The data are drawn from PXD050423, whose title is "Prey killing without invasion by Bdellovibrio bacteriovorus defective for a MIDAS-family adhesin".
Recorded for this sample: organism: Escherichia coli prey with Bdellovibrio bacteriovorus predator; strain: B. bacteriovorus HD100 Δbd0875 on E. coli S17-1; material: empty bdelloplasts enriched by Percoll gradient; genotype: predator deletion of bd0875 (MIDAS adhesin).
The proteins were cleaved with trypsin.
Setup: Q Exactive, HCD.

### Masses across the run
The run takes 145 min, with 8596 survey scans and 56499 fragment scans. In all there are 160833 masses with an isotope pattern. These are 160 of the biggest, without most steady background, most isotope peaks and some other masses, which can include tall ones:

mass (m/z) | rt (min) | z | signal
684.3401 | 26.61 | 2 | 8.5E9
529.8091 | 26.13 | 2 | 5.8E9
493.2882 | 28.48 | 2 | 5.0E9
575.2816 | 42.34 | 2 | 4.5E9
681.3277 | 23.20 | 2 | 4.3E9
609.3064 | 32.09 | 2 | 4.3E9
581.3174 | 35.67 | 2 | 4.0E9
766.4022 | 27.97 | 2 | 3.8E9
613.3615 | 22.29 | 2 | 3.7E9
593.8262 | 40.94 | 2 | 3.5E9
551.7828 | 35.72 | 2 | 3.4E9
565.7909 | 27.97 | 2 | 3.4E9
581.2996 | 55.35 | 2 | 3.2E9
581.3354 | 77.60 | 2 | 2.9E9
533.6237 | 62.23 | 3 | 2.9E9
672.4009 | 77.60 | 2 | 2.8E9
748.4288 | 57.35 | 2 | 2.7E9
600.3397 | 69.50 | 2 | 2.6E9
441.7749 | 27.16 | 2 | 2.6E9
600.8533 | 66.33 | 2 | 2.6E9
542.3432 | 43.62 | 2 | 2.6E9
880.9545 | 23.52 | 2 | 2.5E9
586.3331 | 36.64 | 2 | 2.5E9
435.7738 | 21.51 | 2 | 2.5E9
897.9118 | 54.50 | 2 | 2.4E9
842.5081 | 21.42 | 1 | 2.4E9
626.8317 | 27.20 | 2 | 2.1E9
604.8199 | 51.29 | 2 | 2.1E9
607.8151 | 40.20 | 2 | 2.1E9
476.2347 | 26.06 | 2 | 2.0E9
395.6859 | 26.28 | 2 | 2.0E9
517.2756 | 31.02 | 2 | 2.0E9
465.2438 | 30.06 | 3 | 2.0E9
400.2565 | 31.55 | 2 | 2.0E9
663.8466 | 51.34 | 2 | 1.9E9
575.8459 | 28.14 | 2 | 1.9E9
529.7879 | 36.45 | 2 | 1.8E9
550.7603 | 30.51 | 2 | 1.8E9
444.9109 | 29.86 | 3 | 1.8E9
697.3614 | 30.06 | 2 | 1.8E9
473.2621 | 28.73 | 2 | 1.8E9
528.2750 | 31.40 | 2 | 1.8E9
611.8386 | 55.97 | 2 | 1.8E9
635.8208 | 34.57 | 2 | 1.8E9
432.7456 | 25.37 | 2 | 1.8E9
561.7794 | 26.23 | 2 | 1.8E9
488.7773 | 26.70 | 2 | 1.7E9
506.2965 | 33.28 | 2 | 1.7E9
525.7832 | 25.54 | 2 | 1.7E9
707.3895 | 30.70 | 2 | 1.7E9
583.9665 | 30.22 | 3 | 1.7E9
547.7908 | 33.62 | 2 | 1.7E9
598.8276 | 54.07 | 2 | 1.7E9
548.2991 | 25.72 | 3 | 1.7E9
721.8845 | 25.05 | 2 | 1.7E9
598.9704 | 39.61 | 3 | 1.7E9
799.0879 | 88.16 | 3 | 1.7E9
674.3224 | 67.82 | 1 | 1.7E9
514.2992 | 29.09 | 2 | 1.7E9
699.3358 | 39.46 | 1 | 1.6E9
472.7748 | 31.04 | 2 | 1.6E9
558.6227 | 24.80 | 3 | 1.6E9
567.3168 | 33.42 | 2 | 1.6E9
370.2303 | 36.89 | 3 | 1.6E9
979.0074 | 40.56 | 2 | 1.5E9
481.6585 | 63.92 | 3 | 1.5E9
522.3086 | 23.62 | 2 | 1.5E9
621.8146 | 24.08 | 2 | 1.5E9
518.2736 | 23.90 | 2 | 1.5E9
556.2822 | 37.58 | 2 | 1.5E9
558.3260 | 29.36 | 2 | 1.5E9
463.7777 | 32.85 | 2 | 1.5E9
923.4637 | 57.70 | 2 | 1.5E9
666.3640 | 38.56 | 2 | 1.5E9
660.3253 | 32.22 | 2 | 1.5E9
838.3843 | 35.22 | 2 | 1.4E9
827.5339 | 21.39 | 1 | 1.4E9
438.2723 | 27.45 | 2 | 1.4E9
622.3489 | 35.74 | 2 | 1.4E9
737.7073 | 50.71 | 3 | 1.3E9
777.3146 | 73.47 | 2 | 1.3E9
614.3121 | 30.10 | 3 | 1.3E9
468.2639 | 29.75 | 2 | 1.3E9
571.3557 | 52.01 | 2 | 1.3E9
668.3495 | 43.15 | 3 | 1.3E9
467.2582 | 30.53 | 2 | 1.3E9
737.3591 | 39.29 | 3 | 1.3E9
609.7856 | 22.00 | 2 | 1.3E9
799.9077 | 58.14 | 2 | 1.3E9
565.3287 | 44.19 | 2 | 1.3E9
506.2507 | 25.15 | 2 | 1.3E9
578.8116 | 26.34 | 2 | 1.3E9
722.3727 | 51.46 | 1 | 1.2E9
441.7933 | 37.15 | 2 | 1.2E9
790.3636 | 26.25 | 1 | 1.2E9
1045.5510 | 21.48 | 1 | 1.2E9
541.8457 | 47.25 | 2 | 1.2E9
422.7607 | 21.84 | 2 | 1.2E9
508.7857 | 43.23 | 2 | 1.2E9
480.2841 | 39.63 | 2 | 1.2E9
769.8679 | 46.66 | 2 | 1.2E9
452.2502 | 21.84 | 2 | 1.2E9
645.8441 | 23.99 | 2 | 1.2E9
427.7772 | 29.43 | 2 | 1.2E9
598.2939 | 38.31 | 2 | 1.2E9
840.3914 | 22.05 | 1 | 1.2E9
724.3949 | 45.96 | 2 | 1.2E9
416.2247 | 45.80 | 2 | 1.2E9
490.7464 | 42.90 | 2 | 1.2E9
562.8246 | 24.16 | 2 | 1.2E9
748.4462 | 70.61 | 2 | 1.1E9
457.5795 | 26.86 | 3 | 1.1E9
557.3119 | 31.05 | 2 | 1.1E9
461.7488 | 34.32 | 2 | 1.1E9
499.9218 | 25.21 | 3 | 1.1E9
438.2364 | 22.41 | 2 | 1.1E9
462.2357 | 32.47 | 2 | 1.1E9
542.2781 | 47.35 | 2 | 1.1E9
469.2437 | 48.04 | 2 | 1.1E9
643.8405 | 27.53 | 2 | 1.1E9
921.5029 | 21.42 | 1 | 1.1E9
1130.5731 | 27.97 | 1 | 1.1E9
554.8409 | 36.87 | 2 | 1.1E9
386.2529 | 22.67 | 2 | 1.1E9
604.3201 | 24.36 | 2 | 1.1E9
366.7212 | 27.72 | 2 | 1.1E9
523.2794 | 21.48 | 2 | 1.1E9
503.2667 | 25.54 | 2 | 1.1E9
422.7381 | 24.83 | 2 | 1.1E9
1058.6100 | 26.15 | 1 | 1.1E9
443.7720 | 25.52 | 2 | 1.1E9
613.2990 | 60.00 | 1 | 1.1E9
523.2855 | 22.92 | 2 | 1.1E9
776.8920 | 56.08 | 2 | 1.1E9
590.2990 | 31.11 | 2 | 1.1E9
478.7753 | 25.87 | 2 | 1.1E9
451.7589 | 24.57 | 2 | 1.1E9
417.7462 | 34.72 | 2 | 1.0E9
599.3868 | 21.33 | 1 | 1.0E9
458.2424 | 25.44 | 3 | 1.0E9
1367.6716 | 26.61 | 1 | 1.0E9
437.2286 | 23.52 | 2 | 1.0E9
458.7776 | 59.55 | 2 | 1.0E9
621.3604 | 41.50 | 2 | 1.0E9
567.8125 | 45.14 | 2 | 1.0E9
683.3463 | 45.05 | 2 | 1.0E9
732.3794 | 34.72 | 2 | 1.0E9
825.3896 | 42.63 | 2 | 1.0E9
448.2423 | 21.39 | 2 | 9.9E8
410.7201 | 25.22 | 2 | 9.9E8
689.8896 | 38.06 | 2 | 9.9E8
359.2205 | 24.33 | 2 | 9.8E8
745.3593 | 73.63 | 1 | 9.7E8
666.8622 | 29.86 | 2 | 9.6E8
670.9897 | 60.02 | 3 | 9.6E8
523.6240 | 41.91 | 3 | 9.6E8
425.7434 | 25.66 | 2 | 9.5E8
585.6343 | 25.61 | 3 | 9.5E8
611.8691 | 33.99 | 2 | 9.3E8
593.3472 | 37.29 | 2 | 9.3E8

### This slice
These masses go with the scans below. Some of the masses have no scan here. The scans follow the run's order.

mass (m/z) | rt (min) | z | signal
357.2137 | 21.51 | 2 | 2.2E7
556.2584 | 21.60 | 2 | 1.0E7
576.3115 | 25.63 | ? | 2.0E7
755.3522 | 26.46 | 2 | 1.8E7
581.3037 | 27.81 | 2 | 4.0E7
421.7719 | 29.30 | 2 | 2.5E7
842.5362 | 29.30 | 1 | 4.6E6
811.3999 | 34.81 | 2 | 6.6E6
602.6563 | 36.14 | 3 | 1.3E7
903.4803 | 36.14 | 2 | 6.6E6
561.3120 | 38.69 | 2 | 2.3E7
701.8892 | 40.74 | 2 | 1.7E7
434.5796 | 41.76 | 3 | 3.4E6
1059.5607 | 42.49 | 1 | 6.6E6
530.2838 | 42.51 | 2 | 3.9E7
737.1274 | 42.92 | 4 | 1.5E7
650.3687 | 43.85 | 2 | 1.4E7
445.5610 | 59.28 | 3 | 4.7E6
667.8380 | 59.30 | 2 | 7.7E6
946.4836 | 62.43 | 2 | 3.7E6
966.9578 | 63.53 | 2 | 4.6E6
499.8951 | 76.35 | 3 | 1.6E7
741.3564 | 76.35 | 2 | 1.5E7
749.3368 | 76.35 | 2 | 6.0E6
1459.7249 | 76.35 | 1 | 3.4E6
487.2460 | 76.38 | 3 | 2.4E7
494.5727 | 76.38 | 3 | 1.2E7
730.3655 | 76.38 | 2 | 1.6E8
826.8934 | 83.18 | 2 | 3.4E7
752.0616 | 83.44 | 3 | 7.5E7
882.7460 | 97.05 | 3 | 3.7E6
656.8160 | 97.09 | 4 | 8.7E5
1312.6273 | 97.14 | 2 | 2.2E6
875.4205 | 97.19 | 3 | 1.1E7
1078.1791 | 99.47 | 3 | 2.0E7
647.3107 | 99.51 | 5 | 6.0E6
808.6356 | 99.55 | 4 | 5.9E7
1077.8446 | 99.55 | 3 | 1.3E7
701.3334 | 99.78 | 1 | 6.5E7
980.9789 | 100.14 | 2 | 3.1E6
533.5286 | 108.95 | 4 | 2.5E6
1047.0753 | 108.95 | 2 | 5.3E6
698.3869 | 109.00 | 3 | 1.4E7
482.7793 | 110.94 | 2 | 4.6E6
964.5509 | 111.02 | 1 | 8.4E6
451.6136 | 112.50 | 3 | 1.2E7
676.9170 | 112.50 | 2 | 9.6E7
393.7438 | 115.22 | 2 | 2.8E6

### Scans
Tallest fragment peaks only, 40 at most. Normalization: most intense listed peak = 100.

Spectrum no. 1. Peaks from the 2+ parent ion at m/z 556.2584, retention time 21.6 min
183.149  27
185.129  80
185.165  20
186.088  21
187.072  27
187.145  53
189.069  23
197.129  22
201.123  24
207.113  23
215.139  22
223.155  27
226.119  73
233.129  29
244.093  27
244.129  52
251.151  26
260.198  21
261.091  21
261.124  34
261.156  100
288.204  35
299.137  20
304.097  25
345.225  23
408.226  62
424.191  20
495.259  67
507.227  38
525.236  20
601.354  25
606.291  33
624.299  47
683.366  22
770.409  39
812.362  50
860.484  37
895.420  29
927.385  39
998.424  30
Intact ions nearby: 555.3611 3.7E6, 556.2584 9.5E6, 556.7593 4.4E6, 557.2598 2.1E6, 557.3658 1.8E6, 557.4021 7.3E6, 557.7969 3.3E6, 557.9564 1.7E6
Interpretation: LADGMESFNK (confidence 0.99)
Fragment ions:
  261.156 y2
  408.226 y3
  495.259 y4
  624.299 y5
  812.362 y7
  927.385 y8
  998.424 y9
  185.129 b2
  244.129 y2-NH3
  606.291 y5-H2O
  244.093 int. ADG
  304.097 int. DGM

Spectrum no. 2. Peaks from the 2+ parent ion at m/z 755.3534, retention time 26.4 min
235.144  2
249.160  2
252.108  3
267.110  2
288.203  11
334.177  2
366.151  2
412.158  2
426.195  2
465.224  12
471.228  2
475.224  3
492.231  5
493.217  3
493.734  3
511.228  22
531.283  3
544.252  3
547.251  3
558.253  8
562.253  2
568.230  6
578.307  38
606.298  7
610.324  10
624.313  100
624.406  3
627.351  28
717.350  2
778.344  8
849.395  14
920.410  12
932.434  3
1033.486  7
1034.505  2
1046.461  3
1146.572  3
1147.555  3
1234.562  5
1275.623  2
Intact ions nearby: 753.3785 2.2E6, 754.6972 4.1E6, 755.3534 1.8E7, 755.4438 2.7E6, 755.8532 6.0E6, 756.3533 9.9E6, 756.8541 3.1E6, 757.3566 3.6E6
Interpretation: no reliable match

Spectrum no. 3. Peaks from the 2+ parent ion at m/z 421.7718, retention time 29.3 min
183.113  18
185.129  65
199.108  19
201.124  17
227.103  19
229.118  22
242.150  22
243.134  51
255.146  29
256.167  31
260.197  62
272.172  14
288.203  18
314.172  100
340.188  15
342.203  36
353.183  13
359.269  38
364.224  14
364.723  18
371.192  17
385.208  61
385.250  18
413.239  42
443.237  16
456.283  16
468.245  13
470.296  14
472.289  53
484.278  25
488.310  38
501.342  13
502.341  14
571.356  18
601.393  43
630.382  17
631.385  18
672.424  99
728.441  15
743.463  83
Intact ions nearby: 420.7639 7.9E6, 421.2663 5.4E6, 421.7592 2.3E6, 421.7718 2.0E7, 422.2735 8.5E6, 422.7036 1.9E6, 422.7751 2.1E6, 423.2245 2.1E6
Interpretation: VAALEVLK (confidence 0.99)
Fragment ions:
  260.197 y2
  359.269 y3
  488.310 y4
  601.393 y5
  672.424 y6
  743.463 y7
  242.150 b3
  484.278 b5
  470.296 y4-H2O
  456.283 a5
  256.167 int. AAL
  314.172 int. ALE
  342.203 int. LEV
  385.208 int. AALE
  413.239 int. ALEV

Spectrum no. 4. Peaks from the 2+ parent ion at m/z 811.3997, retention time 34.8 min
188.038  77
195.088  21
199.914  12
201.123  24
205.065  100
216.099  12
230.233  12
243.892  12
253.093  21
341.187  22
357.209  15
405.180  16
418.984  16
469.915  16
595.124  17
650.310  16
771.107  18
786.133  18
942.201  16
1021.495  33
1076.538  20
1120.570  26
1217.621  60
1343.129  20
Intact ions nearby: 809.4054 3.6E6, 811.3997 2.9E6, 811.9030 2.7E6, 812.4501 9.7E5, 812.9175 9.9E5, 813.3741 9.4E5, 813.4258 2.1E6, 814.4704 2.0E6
Interpretation: GM[Oxidation]LSPVGNTVESTWK (confidence 0.90)
Fragment ions:
  650.310 y5
  1021.495 y9
  1120.570 y10
  1217.621 y11
  205.065 b2
  405.180 b4
  201.123 int. LS
  216.099 int. NT

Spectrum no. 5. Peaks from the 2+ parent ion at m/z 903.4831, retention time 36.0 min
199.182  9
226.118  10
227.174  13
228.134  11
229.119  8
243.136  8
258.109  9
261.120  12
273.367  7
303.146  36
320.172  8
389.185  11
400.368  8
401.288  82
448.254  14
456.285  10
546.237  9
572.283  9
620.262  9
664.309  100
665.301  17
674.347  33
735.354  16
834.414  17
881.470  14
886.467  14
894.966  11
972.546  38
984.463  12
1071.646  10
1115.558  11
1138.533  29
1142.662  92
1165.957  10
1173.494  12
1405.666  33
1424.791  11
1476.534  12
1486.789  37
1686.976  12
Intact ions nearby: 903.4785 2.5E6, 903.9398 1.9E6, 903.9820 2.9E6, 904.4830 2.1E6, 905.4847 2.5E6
Interpretation: YRGTADAVTQNLDIIR (confidence 0.85) or none of these (confidence 0.15)
Fragment ions:
  401.288 y3
  972.546 y8
  1142.662 y10
  1486.789 y14
  320.172 b2
  664.309 b6
  735.354 b7
  834.414 b8
  1405.666 b13
  303.146 b2-NH3
  894.966 precursor-NH3++
  199.182 int. II-CO
  227.174 int. II
  228.134 int. NL
  229.119 int. LD
  258.109 int. ADA

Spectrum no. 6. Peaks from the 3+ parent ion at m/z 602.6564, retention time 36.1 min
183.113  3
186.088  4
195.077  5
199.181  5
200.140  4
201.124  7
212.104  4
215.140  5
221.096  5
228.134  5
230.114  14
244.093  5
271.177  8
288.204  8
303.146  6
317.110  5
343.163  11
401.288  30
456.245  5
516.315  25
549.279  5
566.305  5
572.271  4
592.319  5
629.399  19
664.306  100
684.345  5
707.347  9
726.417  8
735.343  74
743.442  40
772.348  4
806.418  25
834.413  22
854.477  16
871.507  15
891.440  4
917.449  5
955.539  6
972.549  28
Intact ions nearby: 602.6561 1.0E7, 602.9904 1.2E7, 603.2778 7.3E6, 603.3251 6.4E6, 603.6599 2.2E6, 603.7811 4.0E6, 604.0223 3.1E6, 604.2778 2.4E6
The same neutral mass as scan 5, at another charge and at about the same time. The peaks in common include that scan's b6, b7, b8, y3 and y8.
Interpretation: YRGTADAVTQNLDIIR (confidence 0.99)
Fragment ions:
  288.204 y2
  401.288 y3
  516.315 y4
  629.399 y5
  743.442 y6
  871.507 y7
  972.549 y8
  549.279 b5
  664.306 b6
  735.343 b7
  834.413 b8
  271.177 y2-NH3
  726.417 y6-NH3
  854.477 y7-NH3
  303.146 b2-NH3
  917.449 b9-H2O
  707.347 a7
  806.418 a8
  183.113 int. VT-H2O
  200.140 int. NL-CO
  201.124 int. VT
  212.104 int. TQ-H2O
  228.134 int. NL
  230.114 int. TQ
  343.163 int. NLD
  456.245 int. NLDI

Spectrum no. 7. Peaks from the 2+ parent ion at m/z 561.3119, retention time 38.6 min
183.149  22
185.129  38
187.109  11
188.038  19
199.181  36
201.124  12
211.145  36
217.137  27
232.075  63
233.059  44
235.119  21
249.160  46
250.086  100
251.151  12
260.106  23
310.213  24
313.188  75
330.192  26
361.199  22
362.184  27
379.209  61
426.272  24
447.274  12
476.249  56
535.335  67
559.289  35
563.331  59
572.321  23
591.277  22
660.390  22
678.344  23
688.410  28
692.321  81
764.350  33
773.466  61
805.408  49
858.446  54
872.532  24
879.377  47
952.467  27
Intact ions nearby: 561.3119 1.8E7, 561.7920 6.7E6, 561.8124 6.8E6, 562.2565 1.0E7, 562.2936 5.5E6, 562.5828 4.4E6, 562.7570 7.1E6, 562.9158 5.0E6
Interpretation: AIQLHPLVC[Carbamidomethyl]A (confidence 0.99)
Fragment ions:
  250.086 y2
  559.289 y5
  185.129 b2
  313.188 b3
  426.272 b4
  563.331 b5
  660.390 b6
  773.466 b7
  872.532 b8
  232.075 y2-H2O
  535.335 a5
  310.213 int. PLV
  379.209 int. QLH
  447.274 int. HPLV

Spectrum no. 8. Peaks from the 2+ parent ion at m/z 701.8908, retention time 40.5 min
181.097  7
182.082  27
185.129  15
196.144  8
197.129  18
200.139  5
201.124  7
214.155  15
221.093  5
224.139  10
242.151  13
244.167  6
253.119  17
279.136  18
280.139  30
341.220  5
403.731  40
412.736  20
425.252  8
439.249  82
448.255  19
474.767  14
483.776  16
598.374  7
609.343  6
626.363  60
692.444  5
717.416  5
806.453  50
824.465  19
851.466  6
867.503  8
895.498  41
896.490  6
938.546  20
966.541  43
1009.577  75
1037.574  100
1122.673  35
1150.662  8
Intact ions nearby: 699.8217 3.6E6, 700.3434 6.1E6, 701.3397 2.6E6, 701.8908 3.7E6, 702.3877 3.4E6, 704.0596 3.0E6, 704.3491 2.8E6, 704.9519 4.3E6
Interpretation: RIINEPTAAALAY (confidence 0.90) or RLLNEPTAAAIAY (confidence 0.05)
Fragment ions for the first candidate:
  182.082 y1
  253.119 y2
  626.363 b5
  824.465 b7
  412.736 b7++
  895.498 b8
  448.255 b8++
  966.541 b9
  483.776 b9++
  1037.574 b10
  1150.662 b11
  609.343 b5-NH3
  806.453 b7-H2O
  403.731 b7-H2O++
  439.249 b8-H2O++
  474.767 b9-H2O++
  867.503 a8
  938.546 a9
  1009.577 a10
  185.129 int. AL
  341.220 int. IIN

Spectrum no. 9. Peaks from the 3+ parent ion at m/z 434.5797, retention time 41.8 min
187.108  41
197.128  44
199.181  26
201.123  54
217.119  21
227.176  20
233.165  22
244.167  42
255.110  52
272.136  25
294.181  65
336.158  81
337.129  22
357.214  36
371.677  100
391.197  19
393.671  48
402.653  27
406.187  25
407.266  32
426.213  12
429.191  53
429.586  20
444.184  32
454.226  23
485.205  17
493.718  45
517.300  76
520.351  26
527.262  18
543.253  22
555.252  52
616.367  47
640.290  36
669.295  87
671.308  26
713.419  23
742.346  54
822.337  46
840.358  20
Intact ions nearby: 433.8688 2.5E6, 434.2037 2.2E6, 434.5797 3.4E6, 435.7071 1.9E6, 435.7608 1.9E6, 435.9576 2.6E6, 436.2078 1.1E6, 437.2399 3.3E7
Interpretation: DRPGENILLFK (confidence 0.99)
Fragment ions:
  294.181 y2
  407.266 y3
  520.351 y4
  272.136 b2
  426.213 b4
  555.252 b5
  669.295 b6
  255.110 b2-NH3
  527.262 a5

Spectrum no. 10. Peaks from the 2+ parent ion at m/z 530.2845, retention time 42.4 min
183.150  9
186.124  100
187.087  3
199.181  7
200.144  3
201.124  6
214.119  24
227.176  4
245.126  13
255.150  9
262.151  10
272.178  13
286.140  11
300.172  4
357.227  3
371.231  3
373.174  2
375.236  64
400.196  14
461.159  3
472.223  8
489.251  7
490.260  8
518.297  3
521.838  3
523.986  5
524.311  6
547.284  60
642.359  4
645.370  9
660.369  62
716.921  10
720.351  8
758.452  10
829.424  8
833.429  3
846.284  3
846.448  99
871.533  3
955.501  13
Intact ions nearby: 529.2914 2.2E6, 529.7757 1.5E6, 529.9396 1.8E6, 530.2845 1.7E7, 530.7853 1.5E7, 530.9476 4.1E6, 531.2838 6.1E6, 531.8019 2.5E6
Interpretation: NVWLGDISR (confidence 0.99)
Fragment ions:
  262.151 y2
  375.236 y3
  490.260 y4
  547.284 y5
  660.369 y6
  846.448 y7
  214.119 b2
  400.196 b3
  245.126 y2-NH3
  357.227 y3-H2O
  642.359 y6-H2O
  829.424 y7-NH3
  186.124 a2
  201.124 int. IS
  272.178 int. WL-CO
  286.140 int. LGD
  300.172 int. WL
  373.174 int. GDIS
  472.223 int. WLGD

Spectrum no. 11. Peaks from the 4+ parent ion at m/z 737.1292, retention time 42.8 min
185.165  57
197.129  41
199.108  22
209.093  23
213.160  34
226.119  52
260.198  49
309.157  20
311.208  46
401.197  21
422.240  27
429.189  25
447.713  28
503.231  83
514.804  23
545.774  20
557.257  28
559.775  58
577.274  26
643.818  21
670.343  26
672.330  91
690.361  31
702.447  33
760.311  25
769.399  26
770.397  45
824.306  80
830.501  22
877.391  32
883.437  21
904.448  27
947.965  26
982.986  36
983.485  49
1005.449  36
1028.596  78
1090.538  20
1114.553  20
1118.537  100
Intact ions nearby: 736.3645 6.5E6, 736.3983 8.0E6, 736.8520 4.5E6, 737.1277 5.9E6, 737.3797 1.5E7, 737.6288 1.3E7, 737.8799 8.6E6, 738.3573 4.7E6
Interpretation: GFSHPVDHQLPAGITAEC[Carbamidomethyl]PTQTEIVLK (confidence 0.90)
Fragment ions:
  260.198 y2
  702.447 y6
  830.501 y7
  1028.596 y9
  514.804 y9++
  429.189 b4
  877.391 b8
  1005.449 b9
  503.231 b9++
  1118.537 b10
  559.775 b10++
  643.818 b12++
  672.330 b13++
  770.397 b15-H2O++
  401.197 a4
  185.165 int. IV-CO
  197.129 int. PV
  199.108 int. PT
  213.160 int. IV
  226.119 int. PAG
  557.257 int. PTQTE
  577.274 int. PVDHQ
  670.343 int. PTQTEI
  690.361 int. PVDHQL

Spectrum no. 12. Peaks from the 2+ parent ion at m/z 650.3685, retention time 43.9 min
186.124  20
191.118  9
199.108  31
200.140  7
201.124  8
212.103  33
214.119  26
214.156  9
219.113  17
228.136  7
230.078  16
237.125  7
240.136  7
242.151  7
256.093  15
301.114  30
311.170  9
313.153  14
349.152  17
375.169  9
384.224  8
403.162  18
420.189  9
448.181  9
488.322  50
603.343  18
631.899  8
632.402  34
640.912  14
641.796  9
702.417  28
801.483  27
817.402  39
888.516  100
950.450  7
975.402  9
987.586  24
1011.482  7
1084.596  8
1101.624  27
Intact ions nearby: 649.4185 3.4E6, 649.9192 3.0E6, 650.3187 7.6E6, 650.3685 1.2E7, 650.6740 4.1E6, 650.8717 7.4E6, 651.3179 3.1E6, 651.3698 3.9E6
Interpretation: TPNVSVVDLTVR (confidence 0.99)
Fragment ions:
  488.322 y4
  603.343 y5
  702.417 y6
  801.483 y7
  888.516 y8
  987.586 y9
  1101.624 y10
  199.108 b2
  313.153 b3
  1084.596 y10-NH3
  186.124 int. NV-CO
  201.124 int. TV
  212.103 int. PN
  214.119 int. NV
  311.170 int. PNV

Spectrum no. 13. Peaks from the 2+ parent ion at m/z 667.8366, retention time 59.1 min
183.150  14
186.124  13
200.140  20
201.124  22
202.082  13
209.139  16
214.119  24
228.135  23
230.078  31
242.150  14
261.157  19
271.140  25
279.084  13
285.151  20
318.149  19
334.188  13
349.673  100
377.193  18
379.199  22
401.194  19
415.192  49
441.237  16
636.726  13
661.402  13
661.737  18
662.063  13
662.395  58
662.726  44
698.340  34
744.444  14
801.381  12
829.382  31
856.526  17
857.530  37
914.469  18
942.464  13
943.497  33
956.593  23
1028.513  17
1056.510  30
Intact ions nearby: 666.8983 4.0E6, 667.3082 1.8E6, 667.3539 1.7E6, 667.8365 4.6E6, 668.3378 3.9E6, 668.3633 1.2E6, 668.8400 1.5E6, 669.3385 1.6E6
Interpretation: RFHQEMLNLF (confidence 0.95)
Fragment ions:
  441.237 b3
  698.340 b5
  349.673 b5++
  829.382 b6
  415.192 b6++
  942.464 b7
  1056.510 b8
  801.381 a6
  914.469 a7
  1028.513 a8

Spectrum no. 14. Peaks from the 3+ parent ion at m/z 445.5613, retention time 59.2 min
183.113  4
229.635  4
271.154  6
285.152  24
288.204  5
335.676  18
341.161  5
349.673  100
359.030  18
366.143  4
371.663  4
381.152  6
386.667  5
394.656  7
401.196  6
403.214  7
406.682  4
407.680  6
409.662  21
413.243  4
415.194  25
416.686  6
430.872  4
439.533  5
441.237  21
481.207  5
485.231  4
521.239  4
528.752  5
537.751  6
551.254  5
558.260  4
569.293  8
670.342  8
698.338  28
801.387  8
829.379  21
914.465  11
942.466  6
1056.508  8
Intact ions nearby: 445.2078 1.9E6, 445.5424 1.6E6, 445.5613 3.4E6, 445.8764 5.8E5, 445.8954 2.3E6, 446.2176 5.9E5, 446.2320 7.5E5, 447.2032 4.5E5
Same neutral mass as scan 13, at another charge and at about the same time. Shared peaks include that scan's b3, b5, b5++, b6, b6++, b7 and b8.
Interpretation: RFHQEMLNLF (confidence 0.99)
Fragment ions:
  441.237 b3
  569.293 b4
  285.152 b4++
  698.338 b5
  349.673 b5++
  829.379 b6
  415.194 b6++
  942.466 b7
  1056.508 b8
  528.752 b8++
  341.161 b5-NH3++
  406.682 b6-NH3++
  413.243 a3
  670.342 a5
  801.387 a6
  914.465 a7

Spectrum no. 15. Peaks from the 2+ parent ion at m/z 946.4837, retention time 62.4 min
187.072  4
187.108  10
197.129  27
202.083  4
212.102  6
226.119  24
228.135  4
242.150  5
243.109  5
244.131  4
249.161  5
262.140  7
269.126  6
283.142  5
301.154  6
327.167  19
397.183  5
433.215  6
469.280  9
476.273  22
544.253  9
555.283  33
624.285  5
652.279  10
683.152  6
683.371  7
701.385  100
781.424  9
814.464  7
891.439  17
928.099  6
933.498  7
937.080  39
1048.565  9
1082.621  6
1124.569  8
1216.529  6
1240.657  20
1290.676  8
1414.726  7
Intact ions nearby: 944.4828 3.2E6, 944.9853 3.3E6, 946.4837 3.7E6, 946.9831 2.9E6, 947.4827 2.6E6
Interpretation: SVNPGFGGQSFIPQTLDK (confidence 0.90)
Fragment ions:
  262.140 y2
  476.273 y4
  701.385 y6
  814.464 y7
  1048.565 y9
  1290.676 y12
  187.108 b2
  301.154 b3
  244.131 y2-H2O
  683.371 y6-H2O
  283.142 b3-H2O
  243.109 int. GGQ
  269.126 int. NPG
  327.167 int. PQT
  544.253 int. PGFGGQ
  555.283 int. PQTLD

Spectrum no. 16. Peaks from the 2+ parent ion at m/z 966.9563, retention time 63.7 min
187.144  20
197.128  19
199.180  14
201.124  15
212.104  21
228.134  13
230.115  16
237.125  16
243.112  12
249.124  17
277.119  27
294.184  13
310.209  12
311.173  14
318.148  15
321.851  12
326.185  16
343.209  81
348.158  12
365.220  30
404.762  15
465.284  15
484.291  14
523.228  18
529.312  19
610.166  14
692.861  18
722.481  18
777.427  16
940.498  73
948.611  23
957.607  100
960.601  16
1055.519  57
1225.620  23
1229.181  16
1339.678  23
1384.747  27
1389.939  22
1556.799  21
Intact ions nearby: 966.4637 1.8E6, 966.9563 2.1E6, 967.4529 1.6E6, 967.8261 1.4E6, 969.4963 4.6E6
Interpretation: FETSENGLDYFTSVPAR (confidence 0.99)
Fragment ions:
  343.209 y3
  529.312 y5
  777.427 y7
  940.498 y8
  1055.519 y9
  1225.620 y11
  1339.678 y12
  277.119 b2
  326.185 y3-NH3
  249.124 a2

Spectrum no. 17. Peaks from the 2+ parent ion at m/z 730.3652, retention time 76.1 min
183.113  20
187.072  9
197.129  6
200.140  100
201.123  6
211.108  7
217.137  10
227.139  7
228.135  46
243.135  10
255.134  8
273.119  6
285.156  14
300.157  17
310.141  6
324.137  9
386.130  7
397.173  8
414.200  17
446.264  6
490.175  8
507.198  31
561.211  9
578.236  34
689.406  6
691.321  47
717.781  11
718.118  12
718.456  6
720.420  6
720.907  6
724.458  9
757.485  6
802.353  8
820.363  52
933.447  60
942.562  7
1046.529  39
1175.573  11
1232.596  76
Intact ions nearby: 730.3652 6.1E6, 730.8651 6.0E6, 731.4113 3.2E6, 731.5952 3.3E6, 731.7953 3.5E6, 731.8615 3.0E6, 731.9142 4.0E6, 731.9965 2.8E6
Interpretation: NIGEILELAGC[Carbamidomethyl]DR (confidence 0.99)
Fragment ions:
  507.198 y4
  578.236 y5
  691.321 y6
  820.363 y7
  933.447 y8
  1046.529 y9
  1175.573 y10
  1232.596 y11
  228.135 b2
  285.156 b3
  414.200 b4
  273.119 y2-NH3
  490.175 y4-NH3
  561.211 y5-NH3
  802.353 y7-H2O
  211.108 b2-NH3
  397.173 b4-NH3
  200.140 a2
  187.072 int. GE
  243.135 int. EI
  300.157 int. IGE

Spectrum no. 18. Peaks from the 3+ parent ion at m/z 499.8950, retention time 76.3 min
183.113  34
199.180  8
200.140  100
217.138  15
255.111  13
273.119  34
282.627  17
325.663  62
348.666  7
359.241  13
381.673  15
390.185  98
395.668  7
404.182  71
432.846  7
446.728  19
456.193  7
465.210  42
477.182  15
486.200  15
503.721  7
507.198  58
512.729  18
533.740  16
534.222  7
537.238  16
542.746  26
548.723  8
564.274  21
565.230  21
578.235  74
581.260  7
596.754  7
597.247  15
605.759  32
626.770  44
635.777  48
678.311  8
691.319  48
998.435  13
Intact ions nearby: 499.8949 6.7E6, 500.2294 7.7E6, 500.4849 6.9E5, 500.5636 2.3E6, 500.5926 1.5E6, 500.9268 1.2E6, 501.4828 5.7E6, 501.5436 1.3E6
Against scan 17, the neutral mass is about 37.95 Da heavier. Recurring here: scan 17's y4, y5 and y6.
Interpretation: NIGEILELAGC[Carbamidomethyl]DR plus a calcium ion in place of two protons (+37.947 Da), site not determined (confidence 0.90)
Fragment ions:
  507.198 y4
  578.235 y5
  691.319 y6
  486.200 y8++
  542.746 y9++
  635.777 y11++
  273.119 y2-NH3
  533.740 y9-H2O++
  626.770 y11-H2O++
  200.140 a2

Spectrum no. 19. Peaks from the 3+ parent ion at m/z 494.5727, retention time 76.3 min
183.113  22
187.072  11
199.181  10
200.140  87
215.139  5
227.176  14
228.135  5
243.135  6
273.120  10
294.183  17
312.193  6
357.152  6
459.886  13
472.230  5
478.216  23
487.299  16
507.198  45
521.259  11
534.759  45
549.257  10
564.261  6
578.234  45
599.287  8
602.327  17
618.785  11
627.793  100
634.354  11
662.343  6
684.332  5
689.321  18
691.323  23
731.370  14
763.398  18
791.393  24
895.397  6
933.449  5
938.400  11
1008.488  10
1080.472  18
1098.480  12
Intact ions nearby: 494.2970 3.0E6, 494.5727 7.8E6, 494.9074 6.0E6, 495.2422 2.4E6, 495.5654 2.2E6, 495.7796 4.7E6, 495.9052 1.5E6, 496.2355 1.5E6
Relative to scan 17, this peptide measures about 21.98 Da heavier. Shared peaks include that scan's b2, y4, y5, y6 and y8.
Interpretation: NIGEILELAGC[Carbamidomethyl]DR and a sodium ion in place of a proton (+21.982 Da), position not fixed by the fragments (confidence 0.90)
Fragment ions:
  507.198 y4
  578.234 y5
  691.323 y6
  933.449 y8
  599.287 y10++
  627.793 y11++
  684.332 y12++
  228.135 b2
  549.257 b5
  662.343 b6
  791.393 b7
  273.120 y2-NH3
  618.785 y11-H2O++
  200.140 a2
  634.354 a6
  763.398 a7
  199.181 int. IL-CO
  215.139 int. LE-CO
  227.176 int. IL
  243.135 int. LE

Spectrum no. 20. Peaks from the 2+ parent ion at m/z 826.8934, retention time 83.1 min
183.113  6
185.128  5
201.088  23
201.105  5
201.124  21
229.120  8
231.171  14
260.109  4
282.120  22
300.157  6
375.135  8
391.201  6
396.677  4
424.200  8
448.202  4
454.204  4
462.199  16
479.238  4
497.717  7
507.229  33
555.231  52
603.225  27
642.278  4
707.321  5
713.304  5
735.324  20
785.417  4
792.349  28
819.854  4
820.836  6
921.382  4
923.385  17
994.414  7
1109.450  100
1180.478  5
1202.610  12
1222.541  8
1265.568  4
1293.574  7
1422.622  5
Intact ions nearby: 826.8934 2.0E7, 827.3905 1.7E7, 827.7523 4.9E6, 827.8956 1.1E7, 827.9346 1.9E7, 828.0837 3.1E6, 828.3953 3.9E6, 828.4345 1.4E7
Interpretation: SGHPGAPMGMADIAEVL (confidence 0.99)
Fragment ions:
  231.171 y2
  282.120 b3
  507.229 b6
  735.324 b8
  792.349 b9
  396.677 b9++
  923.385 b10
  462.199 b10++
  994.414 b11
  497.717 b11++
  1109.450 b12
  555.231 b12++
  1222.541 b13
  1293.574 b14
  1422.622 b15
  479.238 a6
  185.128 int. IA
  201.088 int. AE
  201.124 int. DI-CO
  229.120 int. DI
  260.109 int. GMA
  300.157 int. ADI
  375.135 int. GMAD
  603.225 int. PMGMAD

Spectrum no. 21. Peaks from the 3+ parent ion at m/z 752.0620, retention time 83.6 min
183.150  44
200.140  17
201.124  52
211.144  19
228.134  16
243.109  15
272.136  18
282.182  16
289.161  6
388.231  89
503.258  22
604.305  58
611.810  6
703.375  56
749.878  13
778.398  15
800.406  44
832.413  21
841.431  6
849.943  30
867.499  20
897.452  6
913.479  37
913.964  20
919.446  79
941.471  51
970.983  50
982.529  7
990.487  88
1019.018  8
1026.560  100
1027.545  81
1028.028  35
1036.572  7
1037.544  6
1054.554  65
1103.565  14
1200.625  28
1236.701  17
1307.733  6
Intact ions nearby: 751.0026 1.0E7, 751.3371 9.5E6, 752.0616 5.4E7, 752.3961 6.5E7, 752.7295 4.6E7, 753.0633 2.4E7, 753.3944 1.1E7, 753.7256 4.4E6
Interpretation: not identified

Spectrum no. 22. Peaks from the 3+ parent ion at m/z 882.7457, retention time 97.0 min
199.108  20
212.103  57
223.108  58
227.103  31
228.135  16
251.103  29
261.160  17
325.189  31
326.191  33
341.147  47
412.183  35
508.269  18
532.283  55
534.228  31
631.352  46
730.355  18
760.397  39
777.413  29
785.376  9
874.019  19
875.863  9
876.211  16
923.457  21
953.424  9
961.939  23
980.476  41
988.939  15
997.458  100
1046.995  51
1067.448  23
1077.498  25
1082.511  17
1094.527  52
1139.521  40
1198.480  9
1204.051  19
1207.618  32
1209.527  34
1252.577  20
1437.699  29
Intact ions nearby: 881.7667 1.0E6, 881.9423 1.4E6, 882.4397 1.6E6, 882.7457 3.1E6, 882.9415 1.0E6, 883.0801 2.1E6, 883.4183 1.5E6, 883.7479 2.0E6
Interpretation: AAPENAVANAYDMVINGYEVGGGSVR and a sodium ion in place of a proton (+21.982 Da), position not fixed by the fragments (confidence 0.90)
Fragment ions:
  532.283 y6
  631.352 y7
  760.397 y8
  923.457 y9
  980.476 y10
  1094.527 y11
  1207.618 y12
  1437.699 y14
  961.939 y18++
  997.458 y19++
  1046.995 y20++
  1082.511 y21++
  1139.521 y22++
  1204.051 y23++
  1252.577 y24++
  1209.527 b12
  1077.498 y11-NH3
  953.424 y18-NH3++
  988.939 y19-NH3++
  199.108 int. PE-CO
  227.103 int. PE
  228.135 int. IN
  341.147 int. PEN
  412.183 int. APEN

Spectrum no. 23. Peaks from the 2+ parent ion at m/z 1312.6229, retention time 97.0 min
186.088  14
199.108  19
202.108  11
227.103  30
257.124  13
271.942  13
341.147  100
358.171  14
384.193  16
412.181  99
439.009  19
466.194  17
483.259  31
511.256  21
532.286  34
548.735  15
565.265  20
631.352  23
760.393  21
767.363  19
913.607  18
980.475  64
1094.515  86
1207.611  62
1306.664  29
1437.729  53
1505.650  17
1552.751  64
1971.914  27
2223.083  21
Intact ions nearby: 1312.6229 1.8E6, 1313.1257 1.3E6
Compared with scan 22, this peptide measures about 21.98 Da lighter. Shared peaks include that scan's y6, y7, y8, y10, y11, y12 and y14.
Interpretation: AAPENAVANAYDMVINGYEVGGGSVR (confidence 0.90)
Fragment ions:
  532.286 y6
  631.352 y7
  760.393 y8
  980.475 y10
  1094.515 y11
  1207.611 y12
  1306.664 y13
  1437.729 y14
  1552.751 y15
  1971.914 y19
  466.194 b5-NH3
  186.088 int. NA
  199.108 int. PE-CO
  227.103 int. PE
  257.124 int. ANA
  341.147 int. PEN
  412.181 int. APEN

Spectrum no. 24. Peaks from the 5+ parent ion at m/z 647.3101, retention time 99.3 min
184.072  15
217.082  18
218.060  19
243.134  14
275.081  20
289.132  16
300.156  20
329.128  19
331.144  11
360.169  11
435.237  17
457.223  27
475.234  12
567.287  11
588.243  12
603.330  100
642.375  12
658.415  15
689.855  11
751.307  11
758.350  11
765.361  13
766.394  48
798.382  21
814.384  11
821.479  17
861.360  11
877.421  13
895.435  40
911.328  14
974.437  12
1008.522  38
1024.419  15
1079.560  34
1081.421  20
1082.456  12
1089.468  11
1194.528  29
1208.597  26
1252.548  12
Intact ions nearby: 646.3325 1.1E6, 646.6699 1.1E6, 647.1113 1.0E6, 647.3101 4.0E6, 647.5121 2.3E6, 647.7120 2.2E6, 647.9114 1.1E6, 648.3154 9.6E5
Interpretation: VAYDTAHYC[Carbamidomethyl]LLDTLGC[Carbamidomethyl]GLEALEYPAC[Carbamidomethyl]KK picked at isotope +1 (confidence 0.90)
Fragment ions:
  435.237 y3
  603.330 y5
  766.394 y6
  895.435 y7
  1008.522 y8
  1079.560 y9
  1208.597 y10
  689.855 y12++
  798.382 y14++
  758.350 b7
  1194.528 b10
  877.421 y7-H2O
  217.082 int. DT
  218.060 int. GC[Carbamidomethyl]
  243.134 int. LE
  275.081 int. GC[Carbamidomethyl]G
  289.132 int. C[Carbamidomethyl]K
  300.156 int. GLE
  329.128 int. PAC[Carbamidomethyl]
  331.144 int. LGC[Carbamidomethyl]
  360.169 int. AC[Carbamidomethyl]K
  457.223 int. PAC[Carbamidomethyl]K

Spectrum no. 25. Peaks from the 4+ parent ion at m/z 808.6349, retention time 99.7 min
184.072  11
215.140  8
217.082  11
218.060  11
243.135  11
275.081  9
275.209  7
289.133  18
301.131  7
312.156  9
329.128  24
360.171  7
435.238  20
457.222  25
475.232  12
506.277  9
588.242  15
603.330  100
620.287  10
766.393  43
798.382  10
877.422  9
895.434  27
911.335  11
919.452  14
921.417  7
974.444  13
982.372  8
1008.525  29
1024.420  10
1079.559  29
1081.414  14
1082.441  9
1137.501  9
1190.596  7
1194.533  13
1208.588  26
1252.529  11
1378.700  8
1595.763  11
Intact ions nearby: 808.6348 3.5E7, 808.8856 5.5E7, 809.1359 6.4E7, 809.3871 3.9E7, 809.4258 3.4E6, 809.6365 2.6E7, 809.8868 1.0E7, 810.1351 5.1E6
Interpretation: VAYDTAHYC[Carbamidomethyl]LLDTLGC[Carbamidomethyl]GLEALEYPAC[Carbamidomethyl]KK (confidence 0.90)
Fragment ions:
  275.209 y2
  435.238 y3
  506.277 y4
  603.330 y5
  766.393 y6
  895.434 y7
  1008.525 y8
  1079.559 y9
  1208.588 y10
  1378.700 y12
  1595.763 y14
  798.382 y14++
  921.417 b8
  1194.533 b10
  877.422 y7-H2O
  1190.596 y10-H2O
  215.140 int. TL
  217.082 int. DT
  218.060 int. GC[Carbamidomethyl]
  243.135 int. LE
  275.081 int. GC[Carbamidomethyl]G
  289.133 int. C[Carbamidomethyl]K
  301.131 int. HY
  329.128 int. PAC[Carbamidomethyl]
  360.171 int. AC[Carbamidomethyl]K
  457.222 int. PAC[Carbamidomethyl]K

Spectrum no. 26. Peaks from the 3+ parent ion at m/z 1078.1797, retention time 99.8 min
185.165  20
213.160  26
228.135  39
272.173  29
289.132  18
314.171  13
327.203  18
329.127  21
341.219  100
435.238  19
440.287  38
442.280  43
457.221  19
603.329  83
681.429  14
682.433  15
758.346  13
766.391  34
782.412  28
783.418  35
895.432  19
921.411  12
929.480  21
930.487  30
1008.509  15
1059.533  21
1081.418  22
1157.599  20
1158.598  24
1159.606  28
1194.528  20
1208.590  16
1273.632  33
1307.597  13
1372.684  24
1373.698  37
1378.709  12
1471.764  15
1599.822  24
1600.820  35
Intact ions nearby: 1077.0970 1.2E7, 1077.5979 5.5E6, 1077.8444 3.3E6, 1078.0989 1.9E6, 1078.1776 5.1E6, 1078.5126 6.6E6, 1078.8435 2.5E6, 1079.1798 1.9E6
Interpretation: VAYDTAHYC[Carbamidomethyl]LLDTLGC[Carbamidomethyl]GLEALEYPAC[Carbamidomethyl]KK picked at isotope +1 (confidence 0.90)
Fragment ions:
  435.238 y3
  603.329 y5
  766.391 y6
  895.432 y7
  1008.509 y8
  1208.590 y10
  1378.709 y12
  758.346 b7
  921.411 b8
  1194.528 b10
  1307.597 b11
  314.171 int. LEA
  329.127 int. PAC[Carbamidomethyl]
  457.221 int. PAC[Carbamidomethyl]K

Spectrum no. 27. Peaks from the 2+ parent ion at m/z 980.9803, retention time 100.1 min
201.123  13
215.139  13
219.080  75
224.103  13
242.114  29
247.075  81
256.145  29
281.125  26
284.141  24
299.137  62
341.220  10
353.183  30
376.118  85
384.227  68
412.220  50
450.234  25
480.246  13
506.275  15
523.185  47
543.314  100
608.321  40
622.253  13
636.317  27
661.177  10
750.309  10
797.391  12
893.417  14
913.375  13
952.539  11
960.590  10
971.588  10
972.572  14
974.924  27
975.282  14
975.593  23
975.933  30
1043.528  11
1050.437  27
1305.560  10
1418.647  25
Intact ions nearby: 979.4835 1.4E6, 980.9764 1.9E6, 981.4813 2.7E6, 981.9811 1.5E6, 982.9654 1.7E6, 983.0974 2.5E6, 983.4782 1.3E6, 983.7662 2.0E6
Interpretation: DMEFVQYHPTGLPGSGIL (confidence 0.99)
Fragment ions:
  543.314 y6
  247.075 b2
  376.118 b3
  523.185 b4
  622.253 b5
  750.309 b6
  913.375 b7
  1050.437 b8
  1305.560 b11
  1418.647 b12
  219.080 a2
  224.103 int. PGS-H2O
  242.114 int. PGS
  299.137 int. PGSG
  412.220 int. PGSGI

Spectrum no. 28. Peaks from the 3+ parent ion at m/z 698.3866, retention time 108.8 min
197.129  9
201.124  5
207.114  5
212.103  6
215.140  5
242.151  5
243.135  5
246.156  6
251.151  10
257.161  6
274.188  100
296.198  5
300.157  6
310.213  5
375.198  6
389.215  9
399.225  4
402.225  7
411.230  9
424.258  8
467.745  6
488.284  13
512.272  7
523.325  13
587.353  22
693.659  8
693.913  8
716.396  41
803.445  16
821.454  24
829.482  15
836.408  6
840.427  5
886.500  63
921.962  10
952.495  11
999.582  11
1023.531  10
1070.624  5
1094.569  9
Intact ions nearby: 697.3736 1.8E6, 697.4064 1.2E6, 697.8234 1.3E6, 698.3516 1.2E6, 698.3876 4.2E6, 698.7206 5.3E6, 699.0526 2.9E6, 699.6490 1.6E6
Interpretation: VPVINPNSMAALGIEVVDVR (confidence 0.99)
Fragment ions:
  274.188 y2
  389.215 y3
  488.284 y4
  587.353 y5
  716.396 y6
  829.482 y7
  886.500 y8
  999.582 y9
  1070.624 y10
  197.129 b2
  296.198 b3
  523.325 b5
  821.454 b8
  952.495 b9
  1023.531 b10
  1094.569 b11
  257.161 y2-NH3
  803.445 b8-H2O
  212.103 int. NP
  215.140 int. IE-CO
  242.151 int. ALG
  243.135 int. IE
  300.157 int. GIE
  310.213 int. PVI
  399.225 int. GIEV
  424.258 int. PVIN

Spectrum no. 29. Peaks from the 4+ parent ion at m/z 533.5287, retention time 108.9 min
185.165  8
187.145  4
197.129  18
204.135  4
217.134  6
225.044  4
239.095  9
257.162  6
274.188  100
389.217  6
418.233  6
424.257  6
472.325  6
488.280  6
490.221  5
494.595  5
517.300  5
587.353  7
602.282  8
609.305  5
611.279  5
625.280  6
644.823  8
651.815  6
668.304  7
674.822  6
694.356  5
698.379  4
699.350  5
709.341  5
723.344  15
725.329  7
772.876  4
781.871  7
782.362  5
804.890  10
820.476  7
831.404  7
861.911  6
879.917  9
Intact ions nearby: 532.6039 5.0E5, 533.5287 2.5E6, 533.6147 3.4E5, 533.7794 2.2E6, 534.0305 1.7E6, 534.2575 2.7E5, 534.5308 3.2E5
Interpretation: VPVINPNSMAALGIEVVDVR with a calcium ion in place of two protons (+37.947 Da); the site is not settled (confidence 0.40) or none of these (confidence 0.60)
Fragment ions:
  274.188 y2
  389.217 y3
  488.280 y4
  587.353 y5
  699.350 y13++
  804.890 y15++
  861.911 y16++
  197.129 b2
  257.162 y2-NH3
  424.257 int. PVIN

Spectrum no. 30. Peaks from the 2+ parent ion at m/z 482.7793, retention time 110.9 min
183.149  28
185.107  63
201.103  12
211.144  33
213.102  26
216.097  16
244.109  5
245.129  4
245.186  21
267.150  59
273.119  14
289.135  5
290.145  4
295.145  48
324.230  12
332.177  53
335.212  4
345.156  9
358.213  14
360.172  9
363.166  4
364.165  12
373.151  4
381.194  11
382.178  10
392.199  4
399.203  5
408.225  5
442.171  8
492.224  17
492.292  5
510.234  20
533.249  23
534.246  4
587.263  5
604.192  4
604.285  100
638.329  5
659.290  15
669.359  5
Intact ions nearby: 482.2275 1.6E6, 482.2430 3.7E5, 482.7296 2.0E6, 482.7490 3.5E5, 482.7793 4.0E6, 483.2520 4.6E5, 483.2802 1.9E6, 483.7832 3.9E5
Interpretation: FFSQPLLL (confidence 0.95)
Fragment ions:
  245.186 y2
  295.145 b2
  382.178 b3
  510.234 b4
  364.165 b3-H2O
  492.224 b4-H2O
  267.150 a2
  324.230 int. PLL
  345.156 int. FSQ-H2O
  363.166 int. FSQ

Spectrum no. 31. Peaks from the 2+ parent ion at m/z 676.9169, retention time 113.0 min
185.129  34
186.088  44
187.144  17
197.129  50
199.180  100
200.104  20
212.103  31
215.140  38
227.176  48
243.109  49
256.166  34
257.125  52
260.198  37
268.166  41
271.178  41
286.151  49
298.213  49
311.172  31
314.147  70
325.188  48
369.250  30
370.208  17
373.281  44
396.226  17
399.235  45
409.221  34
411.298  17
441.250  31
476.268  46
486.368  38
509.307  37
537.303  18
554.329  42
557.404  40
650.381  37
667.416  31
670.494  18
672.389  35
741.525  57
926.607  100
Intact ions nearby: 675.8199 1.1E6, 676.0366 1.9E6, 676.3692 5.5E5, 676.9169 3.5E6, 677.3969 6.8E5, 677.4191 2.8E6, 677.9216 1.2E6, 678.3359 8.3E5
Interpretation: GAAGGIGQALALLLK (confidence 0.99)
Fragment ions:
  260.198 y2
  373.281 y3
  486.368 y4
  557.404 y5
  670.494 y6
  741.525 y7
  926.607 y9
  200.104 b3
  257.125 b4
  314.147 b5
  409.221 b6-H2O
  286.151 a5
  186.088 int. AGG
  256.166 int. ALA
  298.213 int. LAL
  369.250 int. ALAL
  370.208 int. IGQA
  411.298 int. LALL

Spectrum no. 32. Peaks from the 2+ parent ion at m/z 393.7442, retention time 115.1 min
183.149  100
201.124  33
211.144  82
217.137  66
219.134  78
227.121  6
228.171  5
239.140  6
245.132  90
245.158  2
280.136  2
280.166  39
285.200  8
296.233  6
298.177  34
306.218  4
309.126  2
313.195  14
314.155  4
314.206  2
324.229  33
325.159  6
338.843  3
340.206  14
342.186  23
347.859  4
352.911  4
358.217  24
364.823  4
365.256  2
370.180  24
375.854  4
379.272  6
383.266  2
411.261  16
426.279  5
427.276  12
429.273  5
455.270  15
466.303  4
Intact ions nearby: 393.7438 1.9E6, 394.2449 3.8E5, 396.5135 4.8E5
Interpretation: LMLPISL (confidence 0.90)
Fragment ions:
  219.134 y2
  429.273 y4
  245.132 b2
  358.217 b3
  455.270 b4
  201.124 y2-H2O
  314.206 y3-H2O
  411.261 y4-H2O
  227.121 b2-H2O
  340.206 b3-H2O
  217.137 a2
  427.276 a4
  183.149 int. LP-CO
  211.144 int. LP
  280.166 int. PIS-H2O
  298.177 int. PIS
  324.229 int. LPI
  342.186 int. MLP

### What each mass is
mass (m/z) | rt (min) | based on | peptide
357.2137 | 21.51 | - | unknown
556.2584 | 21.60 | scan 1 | LADGMESFNK
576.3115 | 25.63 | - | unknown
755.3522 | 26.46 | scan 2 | unknown
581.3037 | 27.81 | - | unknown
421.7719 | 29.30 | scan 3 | VAALEVLK
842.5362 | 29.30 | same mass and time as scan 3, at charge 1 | VAALEVLK
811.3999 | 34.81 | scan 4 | GM[Oxidation]LSPVGNTVESTWK
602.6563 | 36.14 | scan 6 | YRGTADAVTQNLDIIR
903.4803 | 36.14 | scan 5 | YRGTADAVTQNLDIIR
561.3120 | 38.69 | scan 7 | AIQLHPLVC[Carbamidomethyl]A
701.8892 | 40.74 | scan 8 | RIINEPTAAALAY
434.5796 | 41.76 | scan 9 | DRPGENILLFK
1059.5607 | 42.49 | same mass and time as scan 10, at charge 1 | NVWLGDISR
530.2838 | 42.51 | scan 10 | NVWLGDISR
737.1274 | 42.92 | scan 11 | GFSHPVDHQLPAGITAEC[Carbamidomethyl]PTQTEIVLK
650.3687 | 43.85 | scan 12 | TPNVSVVDLTVR
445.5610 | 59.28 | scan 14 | RFHQEMLNLF
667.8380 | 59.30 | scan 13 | RFHQEMLNLF
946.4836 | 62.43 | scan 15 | SVNPGFGGQSFIPQTLDK
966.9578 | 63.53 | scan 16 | FETSENGLDYFTSVPAR
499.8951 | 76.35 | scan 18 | NIGEILELAGC[Carbamidomethyl]DR, carrying a calcium ion in place of two protons (+37.947 Da) at an undetermined site
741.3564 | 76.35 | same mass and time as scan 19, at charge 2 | NIGEILELAGC[Carbamidomethyl]DR + a sodium ion in place of a proton (+21.982 Da) (site open)
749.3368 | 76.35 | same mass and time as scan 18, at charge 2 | NIGEILELAGC[Carbamidomethyl]DR plus a calcium ion in place of two protons (+37.947 Da), site not determined
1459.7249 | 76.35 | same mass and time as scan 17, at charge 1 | NIGEILELAGC[Carbamidomethyl]DR
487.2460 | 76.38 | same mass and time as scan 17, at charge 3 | NIGEILELAGC[Carbamidomethyl]DR
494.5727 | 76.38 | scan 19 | NIGEILELAGC[Carbamidomethyl]DR, carrying a sodium ion in place of a proton (+21.982 Da) at an undetermined site
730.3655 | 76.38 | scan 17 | NIGEILELAGC[Carbamidomethyl]DR
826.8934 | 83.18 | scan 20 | SGHPGAPMGMADIAEVL
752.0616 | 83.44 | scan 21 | unknown
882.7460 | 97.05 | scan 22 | AAPENAVANAYDMVINGYEVGGGSVR with a sodium ion in place of a proton (+21.982 Da); the site is not settled
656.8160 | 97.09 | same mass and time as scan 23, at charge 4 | AAPENAVANAYDMVINGYEVGGGSVR
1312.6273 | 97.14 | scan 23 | AAPENAVANAYDMVINGYEVGGGSVR
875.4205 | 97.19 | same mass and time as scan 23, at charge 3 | AAPENAVANAYDMVINGYEVGGGSVR
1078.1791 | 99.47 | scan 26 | VAYDTAHYC[Carbamidomethyl]LLDTLGC[Carbamidomethyl]GLEALEYPAC[Carbamidomethyl]KK picked at isotope +1
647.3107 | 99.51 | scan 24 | VAYDTAHYC[Carbamidomethyl]LLDTLGC[Carbamidomethyl]GLEALEYPAC[Carbamidomethyl]KK picked at isotope +1
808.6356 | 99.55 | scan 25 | VAYDTAHYC[Carbamidomethyl]LLDTLGC[Carbamidomethyl]GLEALEYPAC[Carbamidomethyl]KK
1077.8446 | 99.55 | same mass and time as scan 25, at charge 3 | VAYDTAHYC[Carbamidomethyl]LLDTLGC[Carbamidomethyl]GLEALEYPAC[Carbamidomethyl]KK
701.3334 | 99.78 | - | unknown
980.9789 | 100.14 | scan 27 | DMEFVQYHPTGLPGSGIL
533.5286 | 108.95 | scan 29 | VPVINPNSMAALGIEVVDVR plus a calcium ion in place of two protons (+37.947 Da), site not determined (only a guess)
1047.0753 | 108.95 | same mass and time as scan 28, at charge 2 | VPVINPNSMAALGIEVVDVR
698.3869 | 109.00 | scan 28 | VPVINPNSMAALGIEVVDVR
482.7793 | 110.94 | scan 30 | FFSQPLLL
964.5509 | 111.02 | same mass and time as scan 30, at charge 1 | FFSQPLLL
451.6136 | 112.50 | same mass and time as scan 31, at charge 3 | GAAGGIGQALALLLK
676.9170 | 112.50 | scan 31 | GAAGGIGQALALLLK
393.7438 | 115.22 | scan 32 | LMLPISL